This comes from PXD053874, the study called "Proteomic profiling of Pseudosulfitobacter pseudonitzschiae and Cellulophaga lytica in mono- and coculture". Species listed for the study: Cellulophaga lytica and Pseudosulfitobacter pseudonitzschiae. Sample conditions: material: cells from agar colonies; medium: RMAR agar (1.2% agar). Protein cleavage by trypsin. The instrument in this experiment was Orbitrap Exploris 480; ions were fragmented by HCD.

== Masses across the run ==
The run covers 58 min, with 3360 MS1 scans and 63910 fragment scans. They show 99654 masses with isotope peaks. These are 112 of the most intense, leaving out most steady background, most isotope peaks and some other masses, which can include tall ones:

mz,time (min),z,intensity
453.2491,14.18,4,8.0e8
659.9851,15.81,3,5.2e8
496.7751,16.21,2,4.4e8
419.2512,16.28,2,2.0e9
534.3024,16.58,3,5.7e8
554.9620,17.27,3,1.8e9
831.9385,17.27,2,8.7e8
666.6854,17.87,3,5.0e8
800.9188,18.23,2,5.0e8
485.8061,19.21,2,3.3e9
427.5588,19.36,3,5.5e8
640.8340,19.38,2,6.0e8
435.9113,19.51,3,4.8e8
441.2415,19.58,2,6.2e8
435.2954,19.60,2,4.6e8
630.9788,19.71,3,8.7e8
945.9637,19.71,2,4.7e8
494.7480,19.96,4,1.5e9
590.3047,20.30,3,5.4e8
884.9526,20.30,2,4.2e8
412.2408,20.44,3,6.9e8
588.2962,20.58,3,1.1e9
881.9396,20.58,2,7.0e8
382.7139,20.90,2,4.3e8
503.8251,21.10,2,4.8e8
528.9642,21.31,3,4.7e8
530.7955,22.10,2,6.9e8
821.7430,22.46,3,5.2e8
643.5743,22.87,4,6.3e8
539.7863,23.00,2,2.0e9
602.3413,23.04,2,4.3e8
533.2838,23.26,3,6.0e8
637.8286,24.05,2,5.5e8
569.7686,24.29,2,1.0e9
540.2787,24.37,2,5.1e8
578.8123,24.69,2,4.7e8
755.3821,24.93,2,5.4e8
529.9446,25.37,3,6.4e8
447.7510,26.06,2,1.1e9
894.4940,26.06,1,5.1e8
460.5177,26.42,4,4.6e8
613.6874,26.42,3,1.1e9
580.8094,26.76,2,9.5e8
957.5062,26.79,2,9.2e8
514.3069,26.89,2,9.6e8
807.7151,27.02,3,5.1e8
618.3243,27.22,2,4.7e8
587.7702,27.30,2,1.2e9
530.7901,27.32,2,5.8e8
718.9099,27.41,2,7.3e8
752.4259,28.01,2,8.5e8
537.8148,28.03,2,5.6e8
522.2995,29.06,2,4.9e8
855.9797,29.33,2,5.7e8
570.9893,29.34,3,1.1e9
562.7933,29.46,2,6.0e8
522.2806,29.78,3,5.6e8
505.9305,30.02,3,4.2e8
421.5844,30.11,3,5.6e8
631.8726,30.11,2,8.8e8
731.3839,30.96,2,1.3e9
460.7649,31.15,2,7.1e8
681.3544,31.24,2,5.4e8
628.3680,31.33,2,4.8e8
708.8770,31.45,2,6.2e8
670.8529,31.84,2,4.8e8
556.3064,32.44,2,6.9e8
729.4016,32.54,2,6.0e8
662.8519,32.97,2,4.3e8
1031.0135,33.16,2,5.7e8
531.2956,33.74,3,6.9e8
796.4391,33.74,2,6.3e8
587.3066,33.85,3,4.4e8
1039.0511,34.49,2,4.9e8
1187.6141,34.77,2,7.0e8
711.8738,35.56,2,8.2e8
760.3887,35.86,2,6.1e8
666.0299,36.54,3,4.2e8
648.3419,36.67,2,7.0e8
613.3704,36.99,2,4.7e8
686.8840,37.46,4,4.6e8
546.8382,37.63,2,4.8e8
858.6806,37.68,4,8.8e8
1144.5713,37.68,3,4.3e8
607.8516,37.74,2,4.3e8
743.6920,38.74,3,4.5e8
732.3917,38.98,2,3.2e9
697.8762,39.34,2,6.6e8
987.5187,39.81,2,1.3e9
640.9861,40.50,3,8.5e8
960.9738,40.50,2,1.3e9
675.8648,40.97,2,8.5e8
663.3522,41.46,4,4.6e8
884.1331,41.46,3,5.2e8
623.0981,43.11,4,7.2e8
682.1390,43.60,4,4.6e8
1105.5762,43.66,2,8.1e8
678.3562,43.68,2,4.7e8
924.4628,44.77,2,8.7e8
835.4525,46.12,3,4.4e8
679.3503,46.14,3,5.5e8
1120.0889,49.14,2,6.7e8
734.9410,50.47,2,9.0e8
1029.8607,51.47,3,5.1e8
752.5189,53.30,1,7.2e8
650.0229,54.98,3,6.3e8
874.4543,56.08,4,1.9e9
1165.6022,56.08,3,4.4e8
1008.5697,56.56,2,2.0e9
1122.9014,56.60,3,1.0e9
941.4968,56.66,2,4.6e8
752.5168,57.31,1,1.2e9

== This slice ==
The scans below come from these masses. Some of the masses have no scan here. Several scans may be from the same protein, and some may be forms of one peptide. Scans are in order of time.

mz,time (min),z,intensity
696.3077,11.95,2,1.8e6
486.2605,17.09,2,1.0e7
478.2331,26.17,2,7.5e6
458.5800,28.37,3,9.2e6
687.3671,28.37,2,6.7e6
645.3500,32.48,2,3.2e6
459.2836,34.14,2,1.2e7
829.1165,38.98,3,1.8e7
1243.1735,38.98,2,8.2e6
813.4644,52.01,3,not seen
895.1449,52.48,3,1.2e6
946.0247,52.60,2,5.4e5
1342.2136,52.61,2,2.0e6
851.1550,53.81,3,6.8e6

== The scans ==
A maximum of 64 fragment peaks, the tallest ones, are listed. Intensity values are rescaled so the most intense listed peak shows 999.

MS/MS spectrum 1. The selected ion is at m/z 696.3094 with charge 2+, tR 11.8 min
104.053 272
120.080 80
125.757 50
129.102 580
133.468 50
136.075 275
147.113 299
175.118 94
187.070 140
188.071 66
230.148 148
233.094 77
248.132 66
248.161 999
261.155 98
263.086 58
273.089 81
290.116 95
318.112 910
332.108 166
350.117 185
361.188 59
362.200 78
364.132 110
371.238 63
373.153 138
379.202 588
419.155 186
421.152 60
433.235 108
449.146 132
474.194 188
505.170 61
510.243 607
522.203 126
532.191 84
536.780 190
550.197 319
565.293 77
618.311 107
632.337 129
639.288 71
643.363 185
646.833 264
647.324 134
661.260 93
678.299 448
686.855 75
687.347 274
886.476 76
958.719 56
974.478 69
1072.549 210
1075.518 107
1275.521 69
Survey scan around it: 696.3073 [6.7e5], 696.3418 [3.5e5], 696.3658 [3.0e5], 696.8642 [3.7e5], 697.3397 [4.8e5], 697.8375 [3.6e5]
Assignments: none
Plausible peptides: no reliable match

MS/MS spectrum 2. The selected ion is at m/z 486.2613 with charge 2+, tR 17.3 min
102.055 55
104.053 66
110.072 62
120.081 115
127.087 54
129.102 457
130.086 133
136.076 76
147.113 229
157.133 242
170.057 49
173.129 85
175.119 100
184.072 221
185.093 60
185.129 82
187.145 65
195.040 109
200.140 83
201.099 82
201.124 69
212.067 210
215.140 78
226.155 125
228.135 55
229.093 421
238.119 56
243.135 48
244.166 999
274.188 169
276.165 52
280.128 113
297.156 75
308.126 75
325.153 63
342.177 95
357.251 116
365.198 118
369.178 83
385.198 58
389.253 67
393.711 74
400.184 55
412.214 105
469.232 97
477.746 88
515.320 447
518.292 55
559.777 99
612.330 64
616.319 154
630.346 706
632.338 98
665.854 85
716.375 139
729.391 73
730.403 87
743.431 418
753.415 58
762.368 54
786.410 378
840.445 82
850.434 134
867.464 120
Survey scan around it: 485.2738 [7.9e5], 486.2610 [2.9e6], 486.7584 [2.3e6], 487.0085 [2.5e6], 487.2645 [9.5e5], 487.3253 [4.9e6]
Assignments: y1-H2O 129.102, y1-NH3 130.086, y1 147.113, int TL-CO 187.145, int NL-CO 200.140, a2 201.099, b2-NH3 212.067, int TL 215.140, y2-H2O 226.155, int NL 228.135, b2 229.093, y2 244.166, b3-NH3 325.153, b3 342.177, y3 357.251, int NLDG 400.184, parent-NH3^2 477.746, y5 515.320, y6-H2O 612.330, y6 630.346, y7 743.431, y8-NH3 840.445
Plausible peptides:
1. NNLDGTLPK | almost certain
Source protein: Disease resistance R13L4/SHOC-2-like LRR domain-containing protein (Celly_0752, F0RCA7)

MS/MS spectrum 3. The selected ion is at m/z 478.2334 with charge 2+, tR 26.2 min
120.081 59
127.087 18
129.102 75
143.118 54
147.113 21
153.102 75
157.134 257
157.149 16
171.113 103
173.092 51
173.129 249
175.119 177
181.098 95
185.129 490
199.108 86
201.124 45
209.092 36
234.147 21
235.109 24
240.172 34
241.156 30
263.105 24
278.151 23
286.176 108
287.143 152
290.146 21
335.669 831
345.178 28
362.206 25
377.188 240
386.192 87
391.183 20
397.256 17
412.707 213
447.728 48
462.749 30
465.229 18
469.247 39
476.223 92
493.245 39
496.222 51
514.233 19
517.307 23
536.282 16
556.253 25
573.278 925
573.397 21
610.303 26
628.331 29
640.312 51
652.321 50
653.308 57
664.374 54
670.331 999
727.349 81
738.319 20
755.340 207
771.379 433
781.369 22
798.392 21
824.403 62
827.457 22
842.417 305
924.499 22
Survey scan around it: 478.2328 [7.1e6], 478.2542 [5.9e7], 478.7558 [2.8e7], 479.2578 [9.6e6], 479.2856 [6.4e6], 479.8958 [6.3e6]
Assignments: imm. F 120.081, y1-H2O 129.102, y1 147.113, a2 173.129, b2 201.124, y2 234.147, y3-NH3 345.178, y3 362.206, y4-NH3 476.223, y4 493.245, y5 640.312, y6-NH3 738.319, y6 755.340
Plausible peptides:
1. SLDFMQSK | highly likely
Source protein: Disease resistance R13L4/SHOC-2-like LRR domain-containing protein (Celly_0752, F0RCA7)
Another precursor seems to contribute: IATPPWDR [z=2] - y1 175.119, b2 185.129, b3 286.176, y2 290.146, y4 573.278, y5 670.331, y6 771.379, y7 842.417

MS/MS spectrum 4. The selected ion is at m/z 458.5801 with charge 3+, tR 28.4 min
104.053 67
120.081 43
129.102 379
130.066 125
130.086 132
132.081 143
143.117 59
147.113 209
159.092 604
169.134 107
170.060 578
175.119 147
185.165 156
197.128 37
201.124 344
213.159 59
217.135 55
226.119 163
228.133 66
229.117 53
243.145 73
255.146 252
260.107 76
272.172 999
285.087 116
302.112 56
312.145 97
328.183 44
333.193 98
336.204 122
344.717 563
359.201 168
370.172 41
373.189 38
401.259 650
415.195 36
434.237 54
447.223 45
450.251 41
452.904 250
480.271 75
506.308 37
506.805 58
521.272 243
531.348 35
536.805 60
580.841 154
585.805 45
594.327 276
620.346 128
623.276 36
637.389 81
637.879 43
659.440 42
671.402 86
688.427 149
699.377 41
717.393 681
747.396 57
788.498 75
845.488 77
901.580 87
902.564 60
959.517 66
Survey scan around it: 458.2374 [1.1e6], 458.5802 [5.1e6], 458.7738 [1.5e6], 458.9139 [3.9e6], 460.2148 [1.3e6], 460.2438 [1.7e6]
Assignments: y1-H2O 129.102, y1-NH3 130.086, y1 147.113, imm. W 159.092, b2 302.112, y2 333.193, y6^2 359.201, b3 415.195, y3 434.237, parent-NH3^3 452.904, y8^2 480.271, y4 521.272, y9^2 536.805, y10-NH3^2 585.805, y10^2 594.327, y5 620.346, y6-H2O 699.377, y6 717.393, y7 845.488, y8 959.517
Plausible peptides:
1. WDLNKPVSTWK | almost certain
Source protein: Disease resistance R13L4/SHOC-2-like LRR domain-containing protein (Celly_0752, F0RCA7)

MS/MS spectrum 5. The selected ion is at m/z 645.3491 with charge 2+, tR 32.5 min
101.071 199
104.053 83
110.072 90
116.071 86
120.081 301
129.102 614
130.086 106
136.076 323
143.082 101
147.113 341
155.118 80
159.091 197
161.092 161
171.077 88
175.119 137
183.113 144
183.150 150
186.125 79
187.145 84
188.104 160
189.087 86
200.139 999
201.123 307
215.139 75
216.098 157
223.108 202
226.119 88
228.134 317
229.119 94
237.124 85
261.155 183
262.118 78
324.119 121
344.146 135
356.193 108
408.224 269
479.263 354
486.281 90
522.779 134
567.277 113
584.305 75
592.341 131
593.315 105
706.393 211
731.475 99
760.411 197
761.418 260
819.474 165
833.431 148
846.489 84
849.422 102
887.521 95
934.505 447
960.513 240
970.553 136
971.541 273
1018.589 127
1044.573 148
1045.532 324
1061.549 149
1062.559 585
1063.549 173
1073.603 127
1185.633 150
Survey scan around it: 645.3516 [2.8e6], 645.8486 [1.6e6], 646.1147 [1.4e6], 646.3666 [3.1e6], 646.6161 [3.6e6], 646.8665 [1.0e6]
Assignments: imm. Q 101.071, imm. F 120.081, y1-H2O 129.102, y1-NH3 130.086, y1 147.113, a2 200.139, int DL-CO 201.123, b2 228.134, int DL 229.119, y2 261.155, int FN 262.118, b3 356.193, y3 408.224, y4 479.263, y9-H2O^2 522.779, b5-NH3 567.277, b5 584.305, y5 592.341, y6 706.393, y7 819.474, y8 934.505, y9-NH3 1045.532, y9 1062.559
Plausible peptides:
1. NLQDLNLAFNK | almost certain
Source protein: Disease resistance R13L4/SHOC-2-like LRR domain-containing protein (Celly_0752, F0RCA7)

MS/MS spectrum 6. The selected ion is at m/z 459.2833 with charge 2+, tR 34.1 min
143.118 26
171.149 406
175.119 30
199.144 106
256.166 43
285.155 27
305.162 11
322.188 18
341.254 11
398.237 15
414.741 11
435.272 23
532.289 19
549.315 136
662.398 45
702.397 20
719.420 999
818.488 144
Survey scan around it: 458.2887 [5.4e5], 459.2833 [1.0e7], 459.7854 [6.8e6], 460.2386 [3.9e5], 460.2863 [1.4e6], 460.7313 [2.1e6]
Assignments: a2 171.149, y1 175.119, b2 199.144, b3 256.166, int GIN 285.155, y2-NH3 305.162, y2 322.188, int GINL 398.237, y3 435.272, y4-NH3 532.289, y4 549.315, y5 662.398, y6-NH3 702.397, y6 719.420, y7 818.488
Plausible peptides:
1. VVGINLFR | almost certain
Source protein: Disease resistance R13L4/SHOC-2-like LRR domain-containing protein (Celly_0752, F0RCA7)

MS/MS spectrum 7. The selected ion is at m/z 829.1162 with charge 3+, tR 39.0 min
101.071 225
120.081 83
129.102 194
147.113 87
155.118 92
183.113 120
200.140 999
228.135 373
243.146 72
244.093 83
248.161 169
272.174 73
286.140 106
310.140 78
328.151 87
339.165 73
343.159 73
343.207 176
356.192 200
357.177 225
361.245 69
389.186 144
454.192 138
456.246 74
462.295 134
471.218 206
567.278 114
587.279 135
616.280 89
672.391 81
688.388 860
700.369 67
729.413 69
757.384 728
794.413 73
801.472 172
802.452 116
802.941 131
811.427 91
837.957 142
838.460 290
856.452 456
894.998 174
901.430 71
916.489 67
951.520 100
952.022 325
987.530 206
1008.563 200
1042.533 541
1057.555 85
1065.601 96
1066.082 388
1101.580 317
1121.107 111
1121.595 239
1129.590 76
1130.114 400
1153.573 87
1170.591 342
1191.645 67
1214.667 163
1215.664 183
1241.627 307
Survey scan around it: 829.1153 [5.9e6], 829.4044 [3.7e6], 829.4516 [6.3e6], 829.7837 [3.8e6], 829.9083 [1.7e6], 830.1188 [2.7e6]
Relative to scan 5, the neutral mass is about 1195.64 Da heavier. Shared peaks include scan 5's b2, b3 and y1.
Assignments: imm. Q 101.071, imm. F 120.081, y1-H2O 129.102, y1 147.113, a2 200.140, b2 228.135, int NK 243.146, int QD 244.093, y2 248.161, int PET-H2O 310.140, int PET 328.151, b3-NH3 339.165, int DLN 343.159, b3 356.192, int LQD 357.177, y3 361.245, b4-NH3 454.192, int DLNL 456.246, y4 462.295, b4 471.218, b5-NH3 567.278, y6 688.388, y7 801.472, b7 811.427, y15^2 837.957, y17^2 951.520, y9 987.530, y10 1101.580, y11 1214.667, y11+i 1215.664
Plausible peptides:
1. NLQDLNLAFNKINGEIPETITK | almost certain
Source protein: Disease resistance R13L4/SHOC-2-like LRR domain-containing protein (Celly_0752, F0RCA7)

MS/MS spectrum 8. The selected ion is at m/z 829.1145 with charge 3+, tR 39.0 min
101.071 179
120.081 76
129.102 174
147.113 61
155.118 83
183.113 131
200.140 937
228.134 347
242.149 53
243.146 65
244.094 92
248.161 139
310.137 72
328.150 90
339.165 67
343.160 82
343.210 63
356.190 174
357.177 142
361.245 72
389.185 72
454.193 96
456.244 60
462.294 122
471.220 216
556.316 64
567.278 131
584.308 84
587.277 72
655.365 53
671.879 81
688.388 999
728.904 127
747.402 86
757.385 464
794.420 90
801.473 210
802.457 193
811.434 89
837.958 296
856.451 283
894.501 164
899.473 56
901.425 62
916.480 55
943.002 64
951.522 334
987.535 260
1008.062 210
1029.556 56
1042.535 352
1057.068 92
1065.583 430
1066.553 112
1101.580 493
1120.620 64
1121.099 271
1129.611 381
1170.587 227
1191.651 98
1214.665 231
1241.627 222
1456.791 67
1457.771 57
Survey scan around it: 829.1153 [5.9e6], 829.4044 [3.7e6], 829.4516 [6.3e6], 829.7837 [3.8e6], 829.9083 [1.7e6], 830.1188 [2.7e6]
Same precursor as scan 7 and at about the same time. The peaks in common include that scan's y4, y6, y7, y9, y10, y11, y15^2 and y17^2.
Assignments: imm. Q 101.071, imm. F 120.081, y1-H2O 129.102, y1 147.113, a2 200.140, b2 228.134, int LQ 242.149, int NK 243.146, int QD 244.094, y2 248.161, int PET 328.150, b3-NH3 339.165, int DLN 343.160, b3 356.190, int LQD 357.177, y3 361.245, b4-NH3 454.193, int DLNL 456.244, y4 462.294, b4 471.220, b5-NH3 567.278, b5 584.308, y12^2 671.879, y6 688.388, y13^2 728.904, y7 801.473, b7 811.434, y15^2 837.958, y16^2 894.501, b16^2 899.473, y17-NH3^2 943.002, y17^2 951.522, y9 987.535, y18^2 1008.062, y19-NH3^2 1057.068, y19^2 1065.583, y10 1101.580, y20-NH3^2 1121.099, y20^2 1129.611, y11 1214.665, y13 1456.791
Plausible peptides:
1. NLQDLNLAFNKINGEIPETITK | almost certain
Source protein: Disease resistance R13L4/SHOC-2-like LRR domain-containing protein (Celly_0752, F0RCA7)

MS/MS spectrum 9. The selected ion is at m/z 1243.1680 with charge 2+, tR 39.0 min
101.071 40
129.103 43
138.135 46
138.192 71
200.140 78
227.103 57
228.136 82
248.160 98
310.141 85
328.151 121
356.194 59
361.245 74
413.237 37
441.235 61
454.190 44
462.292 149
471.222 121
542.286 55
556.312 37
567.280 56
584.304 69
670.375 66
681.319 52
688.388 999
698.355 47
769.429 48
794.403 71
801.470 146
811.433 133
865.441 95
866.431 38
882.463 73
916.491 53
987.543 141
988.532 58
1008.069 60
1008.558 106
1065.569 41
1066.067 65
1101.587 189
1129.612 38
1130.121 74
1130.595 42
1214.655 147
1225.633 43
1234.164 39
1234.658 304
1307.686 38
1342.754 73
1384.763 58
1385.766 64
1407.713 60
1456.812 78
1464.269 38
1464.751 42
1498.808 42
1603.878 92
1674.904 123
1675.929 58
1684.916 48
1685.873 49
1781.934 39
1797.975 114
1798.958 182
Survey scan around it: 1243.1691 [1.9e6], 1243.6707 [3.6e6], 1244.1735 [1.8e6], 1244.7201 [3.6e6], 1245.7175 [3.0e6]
Same neutral mass as scan 8, in a different charge state and at about the same time. Recurring here: scan 8's y7, y9, y10, y11, y13, y18^2, y19^2 and y20^2.
Assignments: imm. Q 101.071, y1-H2O 129.103, a2 200.140, int PE 227.103, b2 228.136, y2 248.160, int PET-H2O 310.141, int PET 328.151, b3 356.194, y3 361.245, int IPET 441.235, b4-NH3 454.190, y4 462.292, b4 471.222, int PETIT 542.286, a5 556.312, b5-NH3 567.280, b5 584.304, y6-H2O 670.375, b6-NH3 681.319, y6 688.388, b6 698.355, b7-NH3 794.403, y7 801.470, b7 811.433, b8-NH3 865.441, b8 882.463, y9 987.543, y18^2 1008.069, y19^2 1065.569, y19^2+i 1066.067, y10 1101.587, y20^2 1129.612, y20^2+i 1130.121, y11 1214.655, parent-H2O^2 1234.164, parent-NH3^2 1234.658, y12 1342.754, b12 1384.763, b12+i 1385.766, y13 1456.812, b13 1498.808, y14 1603.878, y15 1674.904, b16 1797.975
Plausible peptides:
1. NLQDLNLAFNKINGEIPETITK | almost certain
Source protein: Disease resistance R13L4/SHOC-2-like LRR domain-containing protein (Celly_0752, F0RCA7)

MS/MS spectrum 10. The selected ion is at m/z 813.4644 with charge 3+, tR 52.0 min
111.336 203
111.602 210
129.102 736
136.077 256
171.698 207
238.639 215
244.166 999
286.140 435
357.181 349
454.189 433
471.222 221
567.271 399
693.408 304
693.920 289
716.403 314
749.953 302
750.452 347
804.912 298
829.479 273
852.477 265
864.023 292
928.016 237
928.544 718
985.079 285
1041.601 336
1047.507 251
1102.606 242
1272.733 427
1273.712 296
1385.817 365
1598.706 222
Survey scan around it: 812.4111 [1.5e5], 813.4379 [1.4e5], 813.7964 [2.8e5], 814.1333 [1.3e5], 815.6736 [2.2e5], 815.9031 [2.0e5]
Assignments: y1-H2O 129.102, y2 244.166, b3 286.140, b4 357.181, b5-NH3 454.189, b5 471.222, y12^2 693.408, y13^2 749.953, y13^2+i 750.452, y18^2 1041.601, y11 1272.733, y12 1385.817
Plausible peptides:
1. GDLANLENLILFNNLIKGEIPK | highly likely
Source protein: Disease resistance R13L4/SHOC-2-like LRR domain-containing protein (Celly_0752, F0RCA7)

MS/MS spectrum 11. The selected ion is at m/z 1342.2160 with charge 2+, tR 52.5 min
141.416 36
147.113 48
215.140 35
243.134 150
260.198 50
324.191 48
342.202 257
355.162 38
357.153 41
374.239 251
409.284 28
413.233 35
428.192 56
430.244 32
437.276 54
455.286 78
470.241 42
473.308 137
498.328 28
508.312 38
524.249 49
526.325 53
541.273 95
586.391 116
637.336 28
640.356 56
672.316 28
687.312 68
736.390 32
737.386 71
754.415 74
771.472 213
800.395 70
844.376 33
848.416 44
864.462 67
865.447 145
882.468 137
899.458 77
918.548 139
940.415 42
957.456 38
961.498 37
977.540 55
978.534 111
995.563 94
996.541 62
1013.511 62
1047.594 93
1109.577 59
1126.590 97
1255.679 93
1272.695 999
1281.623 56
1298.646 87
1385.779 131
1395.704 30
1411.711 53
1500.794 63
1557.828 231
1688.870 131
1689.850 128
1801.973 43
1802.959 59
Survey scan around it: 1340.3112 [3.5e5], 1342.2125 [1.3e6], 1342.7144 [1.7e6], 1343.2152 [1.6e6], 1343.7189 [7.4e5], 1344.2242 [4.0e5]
Assignments: y1 147.113, a2 215.140, b2 243.134, y2 260.198, b3-H2O 324.191, b3 342.202, int PQE 355.162, int NNQ 357.153, y3 374.239, int ANNQ 428.192, b4-H2O 437.276, b4 455.286, y4 473.308, a5 498.328, b5-H2O 508.312, b5 526.325, y5 586.391, int PQEFGQ 687.312, b7-H2O 736.390, b7-NH3 737.386, b7 754.415, y7 771.472, b8-H2O 864.462, b8-NH3 865.447, b8 882.468, y8 918.548, b9-H2O 977.540, b9-NH3 978.534, b9 995.563, y18-H2O^2 1013.511, y9 1047.594, b10-NH3 1109.577, b10 1126.590, y11-NH3 1255.679, y11 1272.695, b12-NH3 1281.623, b12 1298.646, y12 1385.779, b13 1411.711, y13 1500.794, y14 1557.828, y15 1688.870, y16 1801.973
Plausible peptides:
1. ELVIANNQLMGDIPQEFGQLVNLK | almost certain
Source protein: Disease resistance R13L4/SHOC-2-like LRR domain-containing protein (Celly_0752, F0RCA7)

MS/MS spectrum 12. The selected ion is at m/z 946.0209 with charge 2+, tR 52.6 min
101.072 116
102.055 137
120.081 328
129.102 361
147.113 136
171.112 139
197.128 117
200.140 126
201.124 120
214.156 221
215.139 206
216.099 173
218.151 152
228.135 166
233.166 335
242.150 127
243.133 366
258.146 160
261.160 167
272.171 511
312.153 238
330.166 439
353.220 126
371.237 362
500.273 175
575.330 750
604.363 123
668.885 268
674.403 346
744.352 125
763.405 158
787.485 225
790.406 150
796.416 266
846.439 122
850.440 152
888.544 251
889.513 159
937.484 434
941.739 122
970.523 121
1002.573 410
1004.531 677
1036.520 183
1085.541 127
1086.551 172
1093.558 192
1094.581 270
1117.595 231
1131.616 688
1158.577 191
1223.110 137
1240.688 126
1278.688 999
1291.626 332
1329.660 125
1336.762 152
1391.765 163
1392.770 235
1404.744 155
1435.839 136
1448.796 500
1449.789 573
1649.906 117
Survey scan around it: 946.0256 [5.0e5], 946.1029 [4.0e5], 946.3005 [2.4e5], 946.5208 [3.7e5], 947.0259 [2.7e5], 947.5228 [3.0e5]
Assignments: imm. E 102.055, imm. F 120.081, int LG 171.112, int VP 197.128, int SL 201.124, a2 215.139, int NT 216.099, int LF-CO 233.166, b2 243.133, int SLG 258.146, int LF 261.160, y2 272.171, b3-H2O 312.153, b3 330.166, y3 371.237, b5 500.273, y5 575.330, y6 674.403, y7 787.485, y8 888.544, y9 1002.573, b10-H2O 1086.551, y10 1131.616, y11 1278.688, y12 1391.765, y12+i 1392.770, y13 1448.796, y13+i 1449.789
Plausible peptides:
1. LESLGLFENTLVGFVPR | almost certain
Source protein: Disease resistance R13L4/SHOC-2-like LRR domain-containing protein (Celly_0752, F0RCA7)

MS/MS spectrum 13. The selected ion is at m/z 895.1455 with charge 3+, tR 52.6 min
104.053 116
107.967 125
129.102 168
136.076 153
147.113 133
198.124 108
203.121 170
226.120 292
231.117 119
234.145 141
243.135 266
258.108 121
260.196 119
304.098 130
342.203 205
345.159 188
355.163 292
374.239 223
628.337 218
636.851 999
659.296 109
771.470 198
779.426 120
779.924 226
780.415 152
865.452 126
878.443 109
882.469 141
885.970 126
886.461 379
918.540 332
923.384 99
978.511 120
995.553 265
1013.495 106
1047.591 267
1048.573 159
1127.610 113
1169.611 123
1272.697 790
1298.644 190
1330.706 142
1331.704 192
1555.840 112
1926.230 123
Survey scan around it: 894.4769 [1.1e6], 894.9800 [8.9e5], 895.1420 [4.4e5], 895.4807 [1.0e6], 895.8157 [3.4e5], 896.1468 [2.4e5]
Same neutral mass as scan 11, in a different charge state and at about the same time. The peaks in common include that scan's b12, y1, y2, y3, y7, y8, y9 and y11.
Assignments: imm. M 104.053, y1-H2O 129.102, y1 147.113, int PQ-CO 198.124, int PQ 226.120, b2 243.135, int QE 258.108, y2 260.196, int MGD 304.098, b3 342.203, int PQE 355.163, y3 374.239, y11-NH3^2 628.337, y11^2 636.851, y7 771.470, b8 882.469, y8 918.540, b9 995.553, y9 1047.591, y11 1272.697, b12 1298.644
Plausible peptides:
1. ELVIANNQLMGDIPQEFGQLVNLK | almost certain
Source protein: Disease resistance R13L4/SHOC-2-like LRR domain-containing protein (Celly_0752, F0RCA7)

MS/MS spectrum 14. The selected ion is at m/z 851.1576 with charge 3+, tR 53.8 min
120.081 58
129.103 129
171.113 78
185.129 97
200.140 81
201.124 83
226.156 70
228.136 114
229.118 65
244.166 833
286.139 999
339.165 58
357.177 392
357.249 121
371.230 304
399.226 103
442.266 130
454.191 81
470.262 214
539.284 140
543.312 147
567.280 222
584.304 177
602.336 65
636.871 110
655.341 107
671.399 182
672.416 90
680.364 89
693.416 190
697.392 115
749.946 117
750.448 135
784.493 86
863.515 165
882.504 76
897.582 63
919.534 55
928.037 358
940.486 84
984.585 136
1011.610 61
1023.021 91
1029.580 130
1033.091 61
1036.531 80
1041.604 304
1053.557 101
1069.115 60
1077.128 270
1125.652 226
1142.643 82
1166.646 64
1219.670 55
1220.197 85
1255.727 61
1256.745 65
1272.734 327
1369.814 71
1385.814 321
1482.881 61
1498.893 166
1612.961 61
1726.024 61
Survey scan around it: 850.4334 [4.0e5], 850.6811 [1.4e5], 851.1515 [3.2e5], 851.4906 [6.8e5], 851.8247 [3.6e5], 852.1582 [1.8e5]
Compared with scan 10, this peptide measures about 113.08 Da heavier. Shared peaks include that scan's y2, y11, y12, y12^2, y13^2 and y18^2. Shifted by that mass: that scan's b3 to 399.226 (b4 here), b4 to 470.262 (b5 here), b5 to 584.304 (b6 here).
Assignments: imm. F 120.081, y1-H2O 129.103, b2 171.113, int LA 185.129, int NL-CO 200.140, int DL-CO 201.124, y2-H2O 226.156, int NL 228.136, int DL 229.118, y2 244.166, b3 286.139, int NLE-H2O 339.165, int NLE 357.177, y3 357.249, a4 371.230, b4 399.226, a5 442.266, b5 470.262, y5 543.312, b6-NH3 567.280, b6 584.304, y11^2 636.871, y6 671.399, b7-NH3 680.364, y12^2 693.416, b7 697.392, y13^2 749.946, y13^2+i 750.448, y7 784.493, y15^2 863.515, y8 897.582, y16-NH3^2 919.534, y16^2 928.037, b9 940.486, y17^2 984.585, y9 1011.610, y18-NH3^2 1033.091, b10-NH3 1036.531, y18^2 1041.604, b10 1053.557, y19^2 1077.128, y10 1125.652, b11 1166.646, y22^2 1219.670, y11-NH3 1255.727, y11 1272.734, y12 1385.814, y13 1498.893, y15 1726.024
Plausible peptides:
1. LGDLANLENLILFNNLIKGEIPK | almost certain
Source protein: Disease resistance R13L4/SHOC-2-like LRR domain-containing protein (Celly_0752, F0RCA7)

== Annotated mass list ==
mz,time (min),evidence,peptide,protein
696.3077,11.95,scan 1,unassigned,-
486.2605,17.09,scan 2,NNLDGTLPK,Disease resistance R13L4/SHOC-2-like LRR domain-containing protein (F0RCA7)
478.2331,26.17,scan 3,SLDFMQSK,Disease resistance R13L4/SHOC-2-like LRR domain-containing protein (F0RCA7)
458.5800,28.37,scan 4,WDLNKPVSTWK,Disease resistance R13L4/SHOC-2-like LRR domain-containing protein (F0RCA7)
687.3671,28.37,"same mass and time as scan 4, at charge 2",WDLNKPVSTWK,Disease resistance R13L4/SHOC-2-like LRR domain-containing protein (F0RCA7)
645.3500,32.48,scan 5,NLQDLNLAFNK,Disease resistance R13L4/SHOC-2-like LRR domain-containing protein (F0RCA7)
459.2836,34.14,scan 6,VVGINLFR,Disease resistance R13L4/SHOC-2-like LRR domain-containing protein (F0RCA7)
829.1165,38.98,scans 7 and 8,NLQDLNLAFNKINGEIPETITK,Disease resistance R13L4/SHOC-2-like LRR domain-containing protein (F0RCA7)
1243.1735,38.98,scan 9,NLQDLNLAFNKINGEIPETITK,Disease resistance R13L4/SHOC-2-like LRR domain-containing protein (F0RCA7)
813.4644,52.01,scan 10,GDLANLENLILFNNLIKGEIPK,Disease resistance R13L4/SHOC-2-like LRR domain-containing protein (F0RCA7)
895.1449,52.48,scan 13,ELVIANNQLMGDIPQEFGQLVNLK,Disease resistance R13L4/SHOC-2-like LRR domain-containing protein (F0RCA7)
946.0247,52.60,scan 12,LESLGLFENTLVGFVPR,Disease resistance R13L4/SHOC-2-like LRR domain-containing protein (F0RCA7)
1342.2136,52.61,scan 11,ELVIANNQLMGDIPQEFGQLVNLK,Disease resistance R13L4/SHOC-2-like LRR domain-containing protein (F0RCA7)
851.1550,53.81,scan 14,LGDLANLENLILFNNLIKGEIPK,Disease resistance R13L4/SHOC-2-like LRR domain-containing protein (F0RCA7)

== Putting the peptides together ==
- Scans 2, 3, 4, 5, 6, 7, 8, 9, 10, 11, 12, 13 and 14: 10 peptides of Disease resistance R13L4/SHOC-2-like LRR domain-containing protein (Celly_0752, F0RCA7). These scans cover residues 48-58, 67-83, 90-111, 133-155, 187-203, 213-236 and 250-257 of its 275 residues.